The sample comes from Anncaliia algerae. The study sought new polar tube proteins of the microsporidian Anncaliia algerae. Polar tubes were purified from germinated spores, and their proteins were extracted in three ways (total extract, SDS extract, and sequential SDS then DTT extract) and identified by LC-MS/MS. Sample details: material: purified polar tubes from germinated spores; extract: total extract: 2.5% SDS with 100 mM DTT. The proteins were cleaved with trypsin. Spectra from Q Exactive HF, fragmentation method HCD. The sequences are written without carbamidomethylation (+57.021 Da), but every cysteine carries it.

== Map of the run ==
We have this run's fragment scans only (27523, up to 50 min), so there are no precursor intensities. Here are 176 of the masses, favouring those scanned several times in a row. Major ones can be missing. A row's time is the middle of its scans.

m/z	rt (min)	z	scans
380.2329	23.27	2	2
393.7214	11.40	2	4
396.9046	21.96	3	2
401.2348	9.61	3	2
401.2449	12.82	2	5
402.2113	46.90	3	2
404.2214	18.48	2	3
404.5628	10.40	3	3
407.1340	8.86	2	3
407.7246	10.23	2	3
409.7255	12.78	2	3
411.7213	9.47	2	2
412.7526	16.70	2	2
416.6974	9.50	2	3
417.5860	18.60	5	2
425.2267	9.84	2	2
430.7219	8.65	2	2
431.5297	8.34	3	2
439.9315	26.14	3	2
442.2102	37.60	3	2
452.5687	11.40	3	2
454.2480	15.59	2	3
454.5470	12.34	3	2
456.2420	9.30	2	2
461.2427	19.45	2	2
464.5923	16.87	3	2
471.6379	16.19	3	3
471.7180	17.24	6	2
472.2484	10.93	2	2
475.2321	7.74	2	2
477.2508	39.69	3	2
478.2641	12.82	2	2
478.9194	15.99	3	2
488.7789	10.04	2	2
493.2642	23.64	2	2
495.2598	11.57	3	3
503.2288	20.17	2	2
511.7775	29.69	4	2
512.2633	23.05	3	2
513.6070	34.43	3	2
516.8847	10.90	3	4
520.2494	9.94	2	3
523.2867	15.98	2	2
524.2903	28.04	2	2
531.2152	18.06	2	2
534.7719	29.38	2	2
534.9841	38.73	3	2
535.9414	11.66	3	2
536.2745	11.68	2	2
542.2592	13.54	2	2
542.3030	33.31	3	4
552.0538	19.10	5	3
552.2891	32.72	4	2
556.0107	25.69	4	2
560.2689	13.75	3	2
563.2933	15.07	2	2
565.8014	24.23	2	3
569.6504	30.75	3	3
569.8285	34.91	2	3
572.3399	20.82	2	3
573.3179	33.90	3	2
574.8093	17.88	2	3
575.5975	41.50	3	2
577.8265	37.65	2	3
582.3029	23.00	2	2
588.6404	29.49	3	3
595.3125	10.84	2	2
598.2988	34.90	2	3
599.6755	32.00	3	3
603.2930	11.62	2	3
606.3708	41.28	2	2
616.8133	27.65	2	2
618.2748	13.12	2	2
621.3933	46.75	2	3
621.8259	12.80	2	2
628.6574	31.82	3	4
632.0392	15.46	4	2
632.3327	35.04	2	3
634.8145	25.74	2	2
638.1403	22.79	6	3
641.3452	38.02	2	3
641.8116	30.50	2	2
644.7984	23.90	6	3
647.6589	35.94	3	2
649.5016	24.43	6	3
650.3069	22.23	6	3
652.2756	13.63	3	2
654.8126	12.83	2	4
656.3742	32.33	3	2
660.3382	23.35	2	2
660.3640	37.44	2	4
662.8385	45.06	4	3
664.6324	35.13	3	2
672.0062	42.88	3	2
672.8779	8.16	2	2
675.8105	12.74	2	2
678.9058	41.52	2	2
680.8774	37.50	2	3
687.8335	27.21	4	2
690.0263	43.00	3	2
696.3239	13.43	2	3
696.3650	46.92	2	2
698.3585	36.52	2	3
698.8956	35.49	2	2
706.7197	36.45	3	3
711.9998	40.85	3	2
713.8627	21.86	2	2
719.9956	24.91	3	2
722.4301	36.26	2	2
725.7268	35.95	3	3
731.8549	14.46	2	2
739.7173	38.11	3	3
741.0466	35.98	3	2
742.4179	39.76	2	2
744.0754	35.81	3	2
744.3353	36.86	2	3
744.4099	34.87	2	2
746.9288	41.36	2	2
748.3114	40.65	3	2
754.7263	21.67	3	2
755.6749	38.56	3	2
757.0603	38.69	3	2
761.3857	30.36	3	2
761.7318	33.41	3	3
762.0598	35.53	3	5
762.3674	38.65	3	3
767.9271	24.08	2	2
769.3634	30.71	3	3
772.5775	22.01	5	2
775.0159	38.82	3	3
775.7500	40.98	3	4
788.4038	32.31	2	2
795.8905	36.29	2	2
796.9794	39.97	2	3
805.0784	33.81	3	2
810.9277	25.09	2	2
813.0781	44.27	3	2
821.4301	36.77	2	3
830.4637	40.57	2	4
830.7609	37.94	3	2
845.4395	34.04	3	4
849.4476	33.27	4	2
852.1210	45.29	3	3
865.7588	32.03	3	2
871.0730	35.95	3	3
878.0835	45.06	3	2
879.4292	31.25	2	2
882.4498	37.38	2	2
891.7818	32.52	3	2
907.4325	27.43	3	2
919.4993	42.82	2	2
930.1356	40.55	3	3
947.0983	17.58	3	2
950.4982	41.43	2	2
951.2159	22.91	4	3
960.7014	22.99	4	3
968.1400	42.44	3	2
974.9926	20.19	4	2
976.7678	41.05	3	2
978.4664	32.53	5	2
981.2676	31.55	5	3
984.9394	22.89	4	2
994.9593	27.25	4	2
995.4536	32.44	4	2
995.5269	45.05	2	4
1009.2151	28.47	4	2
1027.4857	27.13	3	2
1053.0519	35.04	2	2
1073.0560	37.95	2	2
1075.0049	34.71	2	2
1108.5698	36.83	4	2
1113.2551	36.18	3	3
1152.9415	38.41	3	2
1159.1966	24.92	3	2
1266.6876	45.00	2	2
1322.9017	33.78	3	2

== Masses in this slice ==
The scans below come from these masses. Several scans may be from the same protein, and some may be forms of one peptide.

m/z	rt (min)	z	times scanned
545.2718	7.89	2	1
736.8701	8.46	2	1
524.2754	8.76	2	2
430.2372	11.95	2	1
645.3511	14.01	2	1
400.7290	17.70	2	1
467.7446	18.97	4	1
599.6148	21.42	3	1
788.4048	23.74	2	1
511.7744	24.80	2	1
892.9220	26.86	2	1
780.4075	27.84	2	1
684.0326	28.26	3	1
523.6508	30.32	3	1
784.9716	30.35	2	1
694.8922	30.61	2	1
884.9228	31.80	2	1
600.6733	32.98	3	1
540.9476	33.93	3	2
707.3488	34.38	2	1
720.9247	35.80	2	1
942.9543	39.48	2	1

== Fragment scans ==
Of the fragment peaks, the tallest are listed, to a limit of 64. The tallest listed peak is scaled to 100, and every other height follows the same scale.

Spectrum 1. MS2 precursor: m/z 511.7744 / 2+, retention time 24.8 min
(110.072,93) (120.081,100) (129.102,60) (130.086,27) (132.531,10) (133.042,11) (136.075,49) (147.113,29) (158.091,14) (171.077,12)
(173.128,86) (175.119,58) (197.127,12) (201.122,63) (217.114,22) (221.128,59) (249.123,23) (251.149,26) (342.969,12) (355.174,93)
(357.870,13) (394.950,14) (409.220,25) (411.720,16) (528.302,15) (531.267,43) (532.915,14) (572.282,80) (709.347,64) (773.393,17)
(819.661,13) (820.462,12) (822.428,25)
Peptide candidates: {"SLLHYFSR": 0.98}
From: Ribosomal protein S9 (H312_00476, A0A059F4S4)
Ion assignments:
120.081	Imm-F
355.174	y5^2
110.072	Imm-H
173.128	a2
572.282	y4
709.347	y5
201.122	b2
175.119	y1
136.075	Imm-Y
251.149	internal LH
822.428	y6
409.220	y3
411.720	y6^2
158.091	y1-NH3

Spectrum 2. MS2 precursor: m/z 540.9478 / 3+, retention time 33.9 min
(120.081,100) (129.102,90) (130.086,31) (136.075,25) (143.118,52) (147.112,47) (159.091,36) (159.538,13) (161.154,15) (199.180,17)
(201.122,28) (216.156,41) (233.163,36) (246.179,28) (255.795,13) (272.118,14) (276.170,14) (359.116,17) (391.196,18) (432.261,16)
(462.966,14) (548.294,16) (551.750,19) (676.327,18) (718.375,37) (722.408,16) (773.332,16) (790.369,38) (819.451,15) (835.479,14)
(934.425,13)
Peptide candidates: {"FKDVLDINEDWVK": 0.99}
From: Elongation factor 2 (H312_02739, A0A059EXU3)
Ion assignments:
120.081	Imm-F
129.102	y1-H2O
147.112	y1
790.369	y6
718.375	b6
159.091	Imm-W
130.086	y1-NH3
246.179	y2
391.196	b3
676.327	y5
359.116	internal NED
432.261	y3
276.170	b2

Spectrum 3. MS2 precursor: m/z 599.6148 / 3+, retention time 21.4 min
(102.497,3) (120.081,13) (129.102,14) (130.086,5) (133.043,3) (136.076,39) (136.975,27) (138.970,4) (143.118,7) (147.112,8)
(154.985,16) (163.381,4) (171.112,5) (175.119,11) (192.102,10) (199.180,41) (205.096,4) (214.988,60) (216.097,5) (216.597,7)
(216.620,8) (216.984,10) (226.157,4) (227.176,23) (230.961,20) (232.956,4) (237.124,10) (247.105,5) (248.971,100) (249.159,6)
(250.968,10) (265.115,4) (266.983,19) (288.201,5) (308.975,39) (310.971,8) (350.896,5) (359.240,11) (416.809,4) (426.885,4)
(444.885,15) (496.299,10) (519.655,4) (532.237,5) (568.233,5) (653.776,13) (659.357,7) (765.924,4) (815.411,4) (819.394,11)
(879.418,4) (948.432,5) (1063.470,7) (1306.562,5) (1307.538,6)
Peptide candidates: {"LLYTGGEDECYHAIR": 0.99}
From: Elongation factor 2 (H312_02739, A0A059EXU3)
Ion assignments:
199.180	a2
136.076	Imm-Y
227.176	b2
653.776	y11^2
819.394	y6
359.240	y3
175.119	y1
496.299	y4
1063.470	y8
659.357	y5
1306.562	y11
948.432	y7
288.201	y2
216.097	internal TGG
532.237	y8^2
133.043	Imm-C(cam)

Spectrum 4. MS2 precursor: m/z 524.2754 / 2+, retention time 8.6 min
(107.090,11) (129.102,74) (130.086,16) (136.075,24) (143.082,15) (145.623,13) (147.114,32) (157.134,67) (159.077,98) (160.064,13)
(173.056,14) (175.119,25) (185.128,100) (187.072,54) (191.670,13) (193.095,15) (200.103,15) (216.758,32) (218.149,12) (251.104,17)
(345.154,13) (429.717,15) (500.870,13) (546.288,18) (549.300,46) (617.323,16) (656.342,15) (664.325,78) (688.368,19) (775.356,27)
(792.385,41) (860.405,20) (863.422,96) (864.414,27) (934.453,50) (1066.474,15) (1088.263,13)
Peptide candidates: {"IAAQDSSTVR": 0.99}
From: Elongation factor 2 (H312_02739, A0A059EXU3)
Ion assignments:
185.128	b2
863.422	y8
664.325	y6
157.134	a2
934.453	y9
549.300	y5
792.385	y7
775.356	y7-NH3
175.119	y1
143.082	internal AA
200.103	internal AQ

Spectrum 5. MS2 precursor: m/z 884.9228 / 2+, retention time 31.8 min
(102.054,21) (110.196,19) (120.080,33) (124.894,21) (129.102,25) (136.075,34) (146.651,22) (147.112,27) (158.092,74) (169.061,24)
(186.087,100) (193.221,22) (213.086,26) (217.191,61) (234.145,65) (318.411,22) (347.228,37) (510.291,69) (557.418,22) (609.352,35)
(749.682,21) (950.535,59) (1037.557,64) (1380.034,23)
Peptide candidates: {"NADSSEQSPLMVYISK": 0.99}
From: Elongation factor 2 (H312_02739, A0A059EXU3)
Ion assignments:
186.087	b2
158.092	a2
510.291	y4
234.145	y2
1037.557	y9
950.535	y8
347.228	y3
609.352	y5
136.075	Imm-Y
147.112	y1
129.102	y1-H2O
169.061	b2-NH3
102.054	Imm-E

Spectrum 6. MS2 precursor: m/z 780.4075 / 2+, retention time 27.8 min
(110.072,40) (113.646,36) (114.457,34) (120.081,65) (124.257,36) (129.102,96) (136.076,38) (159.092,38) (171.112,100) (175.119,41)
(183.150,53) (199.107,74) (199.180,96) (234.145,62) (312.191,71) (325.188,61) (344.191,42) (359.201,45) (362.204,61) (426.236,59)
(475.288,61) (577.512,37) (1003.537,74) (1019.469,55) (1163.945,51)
Peptide candidates: {"TPLNMTENALLQSK": 0.99}
From: Ribosomal protein S9 (H312_00476, A0A059F4S4)
Ion assignments:
171.112	a2
129.102	y1-H2O
1003.537	y9
199.107	b2
312.191	b3
234.145	y2
362.204	y3
475.288	y4
325.188	internal PLN
426.236	b4
344.191	y3-H2O

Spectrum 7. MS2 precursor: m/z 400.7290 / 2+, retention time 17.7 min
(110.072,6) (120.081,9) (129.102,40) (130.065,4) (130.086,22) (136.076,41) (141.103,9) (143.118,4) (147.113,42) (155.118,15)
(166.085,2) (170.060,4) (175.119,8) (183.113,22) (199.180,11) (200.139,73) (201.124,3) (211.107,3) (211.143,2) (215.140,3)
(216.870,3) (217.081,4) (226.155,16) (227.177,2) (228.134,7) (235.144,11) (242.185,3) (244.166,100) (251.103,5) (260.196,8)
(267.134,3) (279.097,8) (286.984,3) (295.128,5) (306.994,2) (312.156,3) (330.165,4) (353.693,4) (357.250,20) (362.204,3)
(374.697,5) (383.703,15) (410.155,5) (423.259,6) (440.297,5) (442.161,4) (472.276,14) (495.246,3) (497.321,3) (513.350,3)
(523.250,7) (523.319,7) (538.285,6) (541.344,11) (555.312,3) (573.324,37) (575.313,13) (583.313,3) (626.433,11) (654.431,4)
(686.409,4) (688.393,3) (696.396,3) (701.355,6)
Peptide candidates: {"NLTDLPK": 0.99}
From: Elongation factor 2 (H312_02739, A0A059EXU3)
Ion assignments:
244.166	y2
200.139	a2
147.113	y1
129.102	y1-H2O
573.324	y5
130.086	y1-NH3
357.250	y3
226.155	y2-H2O
472.276	y4
228.134	b2
686.409	y6
330.165	internal LTD
217.081	internal TD
211.107	b2-NH3
555.312	y5-H2O
312.156	b3-NH3
215.140	internal LT
211.143	internal LP

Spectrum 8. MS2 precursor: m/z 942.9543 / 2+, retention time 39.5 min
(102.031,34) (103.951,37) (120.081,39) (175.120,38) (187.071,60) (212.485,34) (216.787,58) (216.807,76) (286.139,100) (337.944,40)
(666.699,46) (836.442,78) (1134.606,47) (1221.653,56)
Peptide candidates: {"GEVAFCSGLQGWGFTLR": 0.90}
From: Elongation factor 2 (H312_02739, A0A059EXU3)
Ion assignments:
286.139	b3
836.442	y7
187.071	b2
1221.653	y11
1134.606	y10
120.081	Imm-F
175.120	y1

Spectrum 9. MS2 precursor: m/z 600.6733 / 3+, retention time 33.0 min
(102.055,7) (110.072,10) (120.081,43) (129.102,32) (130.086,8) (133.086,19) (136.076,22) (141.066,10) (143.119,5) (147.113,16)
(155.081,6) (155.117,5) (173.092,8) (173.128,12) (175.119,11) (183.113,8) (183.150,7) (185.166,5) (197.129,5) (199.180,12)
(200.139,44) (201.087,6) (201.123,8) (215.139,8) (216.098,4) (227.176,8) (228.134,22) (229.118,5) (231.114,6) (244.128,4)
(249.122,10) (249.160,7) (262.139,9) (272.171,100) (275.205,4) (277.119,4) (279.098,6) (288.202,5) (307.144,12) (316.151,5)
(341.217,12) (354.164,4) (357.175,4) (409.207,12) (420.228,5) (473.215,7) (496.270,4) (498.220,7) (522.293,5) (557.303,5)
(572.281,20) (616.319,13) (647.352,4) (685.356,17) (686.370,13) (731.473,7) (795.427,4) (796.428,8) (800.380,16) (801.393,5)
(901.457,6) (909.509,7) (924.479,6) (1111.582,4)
Peptide candidates: {"NILIAFDKNTLVADPR": 0.35}
From: Ribosomal protein S9 (H312_00476, A0A059F4S4), if the peptide is right
Ion assignments:
272.171	y2
200.139	a2
120.081	Imm-F
228.134	b2
341.217	b3
175.119	y1
557.303	y5
1111.582	y10-NH3

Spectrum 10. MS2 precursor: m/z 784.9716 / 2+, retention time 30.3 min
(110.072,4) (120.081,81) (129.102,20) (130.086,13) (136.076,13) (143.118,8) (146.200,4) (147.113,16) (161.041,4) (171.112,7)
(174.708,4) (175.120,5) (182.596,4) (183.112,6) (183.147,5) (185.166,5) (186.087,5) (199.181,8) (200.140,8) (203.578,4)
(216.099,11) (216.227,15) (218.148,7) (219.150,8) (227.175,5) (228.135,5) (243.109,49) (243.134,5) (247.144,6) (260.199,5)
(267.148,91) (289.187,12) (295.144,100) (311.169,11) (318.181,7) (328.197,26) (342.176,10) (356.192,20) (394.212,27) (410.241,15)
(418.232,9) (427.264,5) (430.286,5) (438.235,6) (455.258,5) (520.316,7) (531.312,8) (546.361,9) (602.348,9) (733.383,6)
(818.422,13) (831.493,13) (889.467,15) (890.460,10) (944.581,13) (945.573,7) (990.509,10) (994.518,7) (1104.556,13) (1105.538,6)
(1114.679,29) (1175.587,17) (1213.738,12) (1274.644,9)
Peptide candidates: {"AGNIVGIIGIDSALKK": 0.90}
From: Elongation factor 2 (H312_02739, A0A059EXU3)
Ion assignments:
243.109	b3
1114.679	y11
328.197	a4
129.102	y1-H2O
356.192	b4
147.113	y1
944.581	y9
831.493	y8
130.086	y1-NH3
1213.738	y12
546.361	y5
438.235	b5-NH3
455.258	b5
427.264	a5

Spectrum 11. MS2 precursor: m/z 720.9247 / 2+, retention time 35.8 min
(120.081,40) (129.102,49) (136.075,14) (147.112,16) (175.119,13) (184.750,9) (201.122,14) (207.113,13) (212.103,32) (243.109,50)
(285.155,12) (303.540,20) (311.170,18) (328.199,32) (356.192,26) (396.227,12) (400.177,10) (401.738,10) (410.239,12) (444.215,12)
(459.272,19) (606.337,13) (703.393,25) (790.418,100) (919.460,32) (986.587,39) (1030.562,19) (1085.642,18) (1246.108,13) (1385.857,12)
Compared with scan 10, this peptide measures about 128.09 Da lighter. The peaks in common include that scan's b3, b4 and y1. Shifted by that mass: scan 10's y8 to 703.393 (y7 here), y11 to 986.587 (y10 here), y12 to 1085.642 (y11 here).
Peptide candidates: {"AGNIVGIIGIDSALK": 0.90}
From: Elongation factor 2 (H312_02739, A0A059EXU3)
Ion assignments:
243.109	b3
129.102	y1-H2O
986.587	y10
328.199	a4
356.192	b4
703.393	y7
1085.642	y11
147.112	y1
285.155	internal GNI

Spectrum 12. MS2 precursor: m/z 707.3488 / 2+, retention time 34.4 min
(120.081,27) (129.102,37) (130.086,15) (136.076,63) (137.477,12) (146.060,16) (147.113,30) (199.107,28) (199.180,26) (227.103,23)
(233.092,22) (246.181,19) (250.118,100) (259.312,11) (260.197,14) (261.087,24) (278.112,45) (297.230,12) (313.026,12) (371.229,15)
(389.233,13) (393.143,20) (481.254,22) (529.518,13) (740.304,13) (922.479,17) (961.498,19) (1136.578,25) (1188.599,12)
Peptide candidates: {"NYDVDFTGIELK": 0.99}
From: Elongation factor 2 (H312_02739, A0A059EXU3)
Ion assignments:
250.118	a2
136.076	Imm-Y
278.112	b2
129.102	y1-H2O
147.113	y1
120.081	Imm-F
1136.578	y10
261.087	b2-NH3
393.143	b3
922.479	y8
130.086	y1-NH3
371.229	y3-H2O
260.197	y2
389.233	y3

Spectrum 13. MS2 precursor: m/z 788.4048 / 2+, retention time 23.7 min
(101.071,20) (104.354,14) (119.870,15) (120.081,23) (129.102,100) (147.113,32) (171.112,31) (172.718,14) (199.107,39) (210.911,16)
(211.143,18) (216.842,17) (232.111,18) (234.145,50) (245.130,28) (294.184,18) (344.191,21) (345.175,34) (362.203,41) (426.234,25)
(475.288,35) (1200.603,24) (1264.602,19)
Compared with scan 6, the neutral mass is about 15.99 Da heavier. The peaks in common include that scan's b2, b4, y2, y3 and y4.
Peptide candidates: {"TPLNM[+15.9949]TENALLQSK": 0.99}
From: Ribosomal protein S9 (H312_00476, A0A059F4S4)
Ion assignments:
129.102	y1-H2O
234.145	y2
362.203	y3
199.107	b2
475.288	y4
345.175	y3-NH3
147.113	y1
171.112	a2
426.234	b4
344.191	y3-H2O
101.071	Imm-Q
1264.602	y11
294.184	b3-H2O
211.143	internal PL

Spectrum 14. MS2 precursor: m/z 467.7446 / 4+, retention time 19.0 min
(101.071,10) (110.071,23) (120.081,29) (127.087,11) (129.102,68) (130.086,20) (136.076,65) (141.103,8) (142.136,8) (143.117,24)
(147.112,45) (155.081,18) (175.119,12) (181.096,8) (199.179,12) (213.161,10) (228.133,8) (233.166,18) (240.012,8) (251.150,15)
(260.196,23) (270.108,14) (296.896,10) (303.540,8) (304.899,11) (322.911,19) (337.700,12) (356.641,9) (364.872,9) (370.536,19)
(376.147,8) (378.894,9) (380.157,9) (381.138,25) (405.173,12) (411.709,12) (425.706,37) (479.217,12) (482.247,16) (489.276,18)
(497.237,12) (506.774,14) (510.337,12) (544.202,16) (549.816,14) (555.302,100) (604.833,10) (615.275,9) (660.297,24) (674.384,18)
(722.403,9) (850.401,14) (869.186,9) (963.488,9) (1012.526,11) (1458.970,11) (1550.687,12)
Peptide candidates: {"VQGPDYVPGSKDDLHIK": 0.99}
From: Elongation factor 2 (H312_02739, A0A059EXU3)
Ion assignments:
555.302	y10^2
129.102	y1-H2O
136.076	Imm-Y
147.112	y1
660.297	b6
110.071	Imm-H
260.196	y2
130.086	y1-NH3
370.536	y10^3
506.774	y9^2
270.108	internal GPD
497.237	b5
479.217	b5-H2O
510.337	y4
1012.526	y9
604.833	y11^2
101.071	Imm-Q
376.147	internal PDY
228.133	b2

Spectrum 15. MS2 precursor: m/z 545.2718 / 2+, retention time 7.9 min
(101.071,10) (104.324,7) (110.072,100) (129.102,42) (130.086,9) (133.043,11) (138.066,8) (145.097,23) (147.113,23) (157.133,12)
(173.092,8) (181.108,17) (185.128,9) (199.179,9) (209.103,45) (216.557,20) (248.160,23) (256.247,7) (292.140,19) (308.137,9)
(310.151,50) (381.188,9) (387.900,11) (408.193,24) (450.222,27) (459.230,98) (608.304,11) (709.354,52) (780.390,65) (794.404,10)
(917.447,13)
Peptide candidates: {"TAHATSLCTK": 0.99}
From: Ribosomal protein S9 (H312_00476, A0A059F4S4)
Ion assignments:
110.072	Imm-H
459.230	y8^2
780.390	y7
709.354	y6
310.151	b3
209.103	internal AH
129.102	y1-H2O
450.222	y8-H2O^2
408.193	y3
145.097	a2
147.113	y1
248.160	y2
292.140	b3-H2O
181.108	internal AH-CO
917.447	y8
608.304	y5
133.043	Imm-C(cam)
381.188	b4
130.086	y1-NH3
173.092	b2

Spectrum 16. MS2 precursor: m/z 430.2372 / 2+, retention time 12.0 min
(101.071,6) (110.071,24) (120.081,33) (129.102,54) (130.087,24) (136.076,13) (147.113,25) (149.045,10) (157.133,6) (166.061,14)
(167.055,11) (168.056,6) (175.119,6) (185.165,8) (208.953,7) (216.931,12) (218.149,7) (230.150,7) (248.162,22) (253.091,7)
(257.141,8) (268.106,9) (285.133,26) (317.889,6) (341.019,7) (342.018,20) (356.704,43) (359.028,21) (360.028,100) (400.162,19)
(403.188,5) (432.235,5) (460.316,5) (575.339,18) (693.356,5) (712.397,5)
Peptide candidates: {"FHDVITK": 0.99}
From: Ribosomal protein S9 (H312_00476, A0A059F4S4)
Ion assignments:
129.102	y1-H2O
356.704	y6^2
120.081	Imm-F
285.133	b2
147.113	y1
110.071	Imm-H
130.087	y1-NH3
248.162	y2
400.162	b3
575.339	y5
257.141	a2
253.091	internal HD
230.150	y2-H2O
712.397	y6
460.316	y4

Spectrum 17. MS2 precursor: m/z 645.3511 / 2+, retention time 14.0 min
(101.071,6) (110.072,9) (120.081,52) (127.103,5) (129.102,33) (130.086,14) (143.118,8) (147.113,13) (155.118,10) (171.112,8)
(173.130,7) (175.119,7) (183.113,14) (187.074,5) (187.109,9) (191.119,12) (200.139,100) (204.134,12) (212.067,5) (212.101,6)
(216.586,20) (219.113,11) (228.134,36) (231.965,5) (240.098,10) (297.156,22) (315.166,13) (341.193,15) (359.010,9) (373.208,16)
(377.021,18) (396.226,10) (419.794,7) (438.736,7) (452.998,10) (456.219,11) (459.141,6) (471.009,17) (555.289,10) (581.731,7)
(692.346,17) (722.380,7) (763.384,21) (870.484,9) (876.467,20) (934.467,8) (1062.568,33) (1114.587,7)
Peptide candidates: {"NISVIAHVDHGK": 0.99}
From: Elongation factor 2 (H312_02739, A0A059EXU3)
Ion assignments:
200.139	a2
228.134	b2
129.102	y1-H2O
1062.568	y10
297.156	b3-H2O
763.384	y7
876.467	y8
692.346	y6
341.193	y3
130.086	y1-NH3
147.113	y1
315.166	b3
204.134	y2
456.219	y4
396.226	b4-H2O
555.289	y5
187.109	y2-NH3
110.072	Imm-H
438.736	y8^2

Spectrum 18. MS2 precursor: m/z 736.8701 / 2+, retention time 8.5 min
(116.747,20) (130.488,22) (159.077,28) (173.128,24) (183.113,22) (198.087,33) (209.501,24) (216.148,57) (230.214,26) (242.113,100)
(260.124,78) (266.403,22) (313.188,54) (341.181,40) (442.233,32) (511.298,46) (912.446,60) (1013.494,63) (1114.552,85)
Peptide candidates: {"TGTVTTSENAHNIK": 0.90}
From: Elongation factor 2 (H312_02739, A0A059EXU3)
Ion assignments:
242.113	b3-H2O
1114.552	y10
260.124	b3
1013.494	y9
912.446	y8
511.298	y4
341.181	b4-H2O
442.233	b5-H2O
159.077	b2

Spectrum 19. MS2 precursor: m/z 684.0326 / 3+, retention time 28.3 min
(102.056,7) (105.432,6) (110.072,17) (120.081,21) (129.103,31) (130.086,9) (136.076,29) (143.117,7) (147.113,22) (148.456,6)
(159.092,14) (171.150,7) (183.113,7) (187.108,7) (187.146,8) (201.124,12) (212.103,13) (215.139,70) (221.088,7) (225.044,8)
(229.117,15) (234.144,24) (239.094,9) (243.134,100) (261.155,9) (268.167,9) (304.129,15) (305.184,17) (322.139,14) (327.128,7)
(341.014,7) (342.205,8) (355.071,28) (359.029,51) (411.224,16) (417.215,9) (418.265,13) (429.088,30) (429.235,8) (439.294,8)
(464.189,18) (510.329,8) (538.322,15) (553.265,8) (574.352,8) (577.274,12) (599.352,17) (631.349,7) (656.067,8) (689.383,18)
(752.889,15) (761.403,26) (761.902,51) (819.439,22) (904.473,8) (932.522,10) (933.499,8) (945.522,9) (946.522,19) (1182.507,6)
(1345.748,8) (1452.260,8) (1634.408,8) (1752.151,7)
Peptide candidates: {"IEVSVPNDHIGTVN[+0.9840]GVLASK": 0.99}
From: Elongation factor 2 (H312_02739, A0A059EXU3)
Ion assignments:
243.134	b2
215.139	a2
761.902	y15^2
129.103	y1-H2O
234.144	y2
147.113	y1
946.522	y10
464.189	internal PNDH
689.383	y7
305.184	y3
110.072	Imm-H
411.224	b4-H2O
229.117	internal EV
752.889	y15-H2O^2
418.265	y4
212.103	internal PN
201.124	y4-NH3^2
577.274	internal PNDHI
130.086	y1-NH3
429.235	b4
342.205	b3
574.352	y6
904.473	y18^2
187.108	internal VS
327.128	internal PND
102.056	Imm-E

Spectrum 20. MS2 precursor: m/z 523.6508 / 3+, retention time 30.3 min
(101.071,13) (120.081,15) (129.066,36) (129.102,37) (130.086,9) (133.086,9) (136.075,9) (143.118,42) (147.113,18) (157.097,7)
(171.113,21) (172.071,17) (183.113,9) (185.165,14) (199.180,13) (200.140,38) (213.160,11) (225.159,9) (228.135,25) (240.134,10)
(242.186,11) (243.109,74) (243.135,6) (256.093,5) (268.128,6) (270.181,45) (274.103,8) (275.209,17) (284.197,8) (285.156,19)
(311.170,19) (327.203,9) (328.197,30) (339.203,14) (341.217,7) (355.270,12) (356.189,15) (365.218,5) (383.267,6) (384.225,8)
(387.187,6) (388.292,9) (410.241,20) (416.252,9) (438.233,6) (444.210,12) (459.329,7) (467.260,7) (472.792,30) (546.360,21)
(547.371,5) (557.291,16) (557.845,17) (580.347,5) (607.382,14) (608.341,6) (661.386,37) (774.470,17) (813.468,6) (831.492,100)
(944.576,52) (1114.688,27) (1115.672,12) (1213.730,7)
The same neutral mass as scan 10, at another charge and at about the same time. Recurring here: that scan's b3, b4, y1, y5, y8, y9 and y11.
Peptide candidates: {"AGNIVGIIGIDSALKK": 0.99}
From: Elongation factor 2 (H312_02739, A0A059EXU3)
Ion assignments:
831.492	y8
243.109	b3
944.576	y9
270.181	internal IVG
143.118	internal GI-CO
200.140	internal NI-CO
661.386	y6
129.102	y1-H2O
129.066	b2
472.792	y9^2
328.197	a4
1114.688	y11
228.135	internal NI
171.113	internal GI
546.360	y5
285.156	internal GNI
147.113	y1
557.845	y11^2
774.470	y7
275.209	y2
172.071	internal GN
356.189	b4
607.382	y12^2
185.165	internal IV-CO
101.071	a2
213.160	internal IV
242.186	internal LK
388.292	y3
416.252	y8^2
130.086	y1-NH3
327.203	internal NIV
284.197	internal GII
384.225	internal GNIV
274.103	internal DSA
157.097	internal VG
341.217	internal GIIG
459.329	y4
383.267	internal IVGI
387.187	internal IDSA
608.341	b7-NH3
438.233	b5-NH3
256.093	internal DSA-H2O

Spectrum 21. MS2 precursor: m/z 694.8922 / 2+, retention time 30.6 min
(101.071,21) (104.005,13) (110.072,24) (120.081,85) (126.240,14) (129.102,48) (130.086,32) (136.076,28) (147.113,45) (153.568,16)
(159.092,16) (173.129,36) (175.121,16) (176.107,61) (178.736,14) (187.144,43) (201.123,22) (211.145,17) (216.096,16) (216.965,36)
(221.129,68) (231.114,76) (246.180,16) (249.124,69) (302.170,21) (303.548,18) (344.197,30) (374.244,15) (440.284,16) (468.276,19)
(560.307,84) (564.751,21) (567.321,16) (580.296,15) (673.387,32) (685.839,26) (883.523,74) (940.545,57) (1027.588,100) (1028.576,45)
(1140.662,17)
Peptide candidates: {"FTISGPLIGEQVK": 0.99}
From: Elongation factor 2 (H312_02739, A0A059EXU3)
Ion assignments:
1027.588	y10
120.081	Imm-F
560.307	y5
231.114	b2-H2O
883.523	y8
249.124	b2
221.129	a2
940.545	y9
129.102	y1-H2O
147.113	y1
173.129	internal IS-CO
673.387	y6
130.086	y1-NH3
344.197	b3-H2O
201.123	internal IS
101.071	Imm-Q
302.170	internal TIS
1140.662	y11
211.145	internal PL
246.180	y2
374.244	y3

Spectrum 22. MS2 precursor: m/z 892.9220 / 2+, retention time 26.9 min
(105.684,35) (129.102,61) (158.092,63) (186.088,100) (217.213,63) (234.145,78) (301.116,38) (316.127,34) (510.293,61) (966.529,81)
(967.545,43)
Relative to scan 5, the neutral mass is about 16.00 Da heavier. Recurring here: that scan's b2, y2 and y4. Shifted by that mass: that scan's y8 to 966.529.
Peptide candidates: {"NADSSEQSPLM[+15.9949]VYISK": 0.90}
From: Elongation factor 2 (H312_02739, A0A059EXU3)
Ion assignments:
186.088	b2
966.529	y8
234.145	y2
158.092	a2
129.102	y1-H2O
510.293	y4
301.116	b3

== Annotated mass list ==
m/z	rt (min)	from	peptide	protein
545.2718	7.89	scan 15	TAHATSLCTK	Ribosomal protein S9 (A0A059F4S4)
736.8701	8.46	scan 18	TGTVTTSENAHNIK	Elongation factor 2 (A0A059EXU3)
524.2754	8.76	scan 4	IAAQDSSTVR	Elongation factor 2 (A0A059EXU3)
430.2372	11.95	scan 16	FHDVITK	Ribosomal protein S9 (A0A059F4S4)
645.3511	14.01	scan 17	NISVIAHVDHGK	Elongation factor 2 (A0A059EXU3)
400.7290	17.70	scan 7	NLTDLPK	Elongation factor 2 (A0A059EXU3)
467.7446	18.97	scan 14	VQGPDYVPGSKDDLHIK	Elongation factor 2 (A0A059EXU3)
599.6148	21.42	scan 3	LLYTGGEDECYHAIR	Elongation factor 2 (A0A059EXU3)
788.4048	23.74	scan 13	TPLNM[+15.9949]TENALLQSK	Ribosomal protein S9 (A0A059F4S4)
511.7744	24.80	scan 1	SLLHYFSR	Ribosomal protein S9 (A0A059F4S4)
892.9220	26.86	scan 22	NADSSEQSPLM[+15.9949]VYISK	Elongation factor 2 (A0A059EXU3)
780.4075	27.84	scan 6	TPLNMTENALLQSK	Ribosomal protein S9 (A0A059F4S4)
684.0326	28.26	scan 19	IEVSVPNDHIGTVN[+0.9840]GVLASK	Elongation factor 2 (A0A059EXU3)
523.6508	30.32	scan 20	AGNIVGIIGIDSALKK	Elongation factor 2 (A0A059EXU3)
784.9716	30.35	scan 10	AGNIVGIIGIDSALKK	Elongation factor 2 (A0A059EXU3)
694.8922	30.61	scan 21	FTISGPLIGEQVK	Elongation factor 2 (A0A059EXU3)
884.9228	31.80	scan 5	NADSSEQSPLMVYISK	Elongation factor 2 (A0A059EXU3)
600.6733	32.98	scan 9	NILIAFDKNTLVADPR (only a guess)	Ribosomal protein S9 (A0A059F4S4), if the peptide is right
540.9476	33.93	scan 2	FKDVLDINEDWVK	Elongation factor 2 (A0A059EXU3)
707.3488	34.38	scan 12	NYDVDFTGIELK	Elongation factor 2 (A0A059EXU3)
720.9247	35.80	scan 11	AGNIVGIIGIDSALK	Elongation factor 2 (A0A059EXU3)
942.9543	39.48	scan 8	GEVAFCSGLQGWGFTLR	Elongation factor 2 (A0A059EXU3)

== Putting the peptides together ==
- Scans 1, 6, 13, 15 and 16: 4 peptides of Ribosomal protein S9 (H312_00476, A0A059F4S4). These scans cover residues 11-20, 31-51 and 85-92 of its 140 residues. Scan 9 may belong here too.
- Scans 2, 3, 4, 5, 7, 8, 10, 11, 12, 14, 17, 18, 19, 20, 21 and 22: 14 peptides of Elongation factor 2 (H312_02739, A0A059EXU3). These scans cover residues 21-32, 45-54, 211-227, 312-323, 365-395, 423-439, 460-489, 507-513, 628-640, 679-691 and 740-759 of its 849 residues.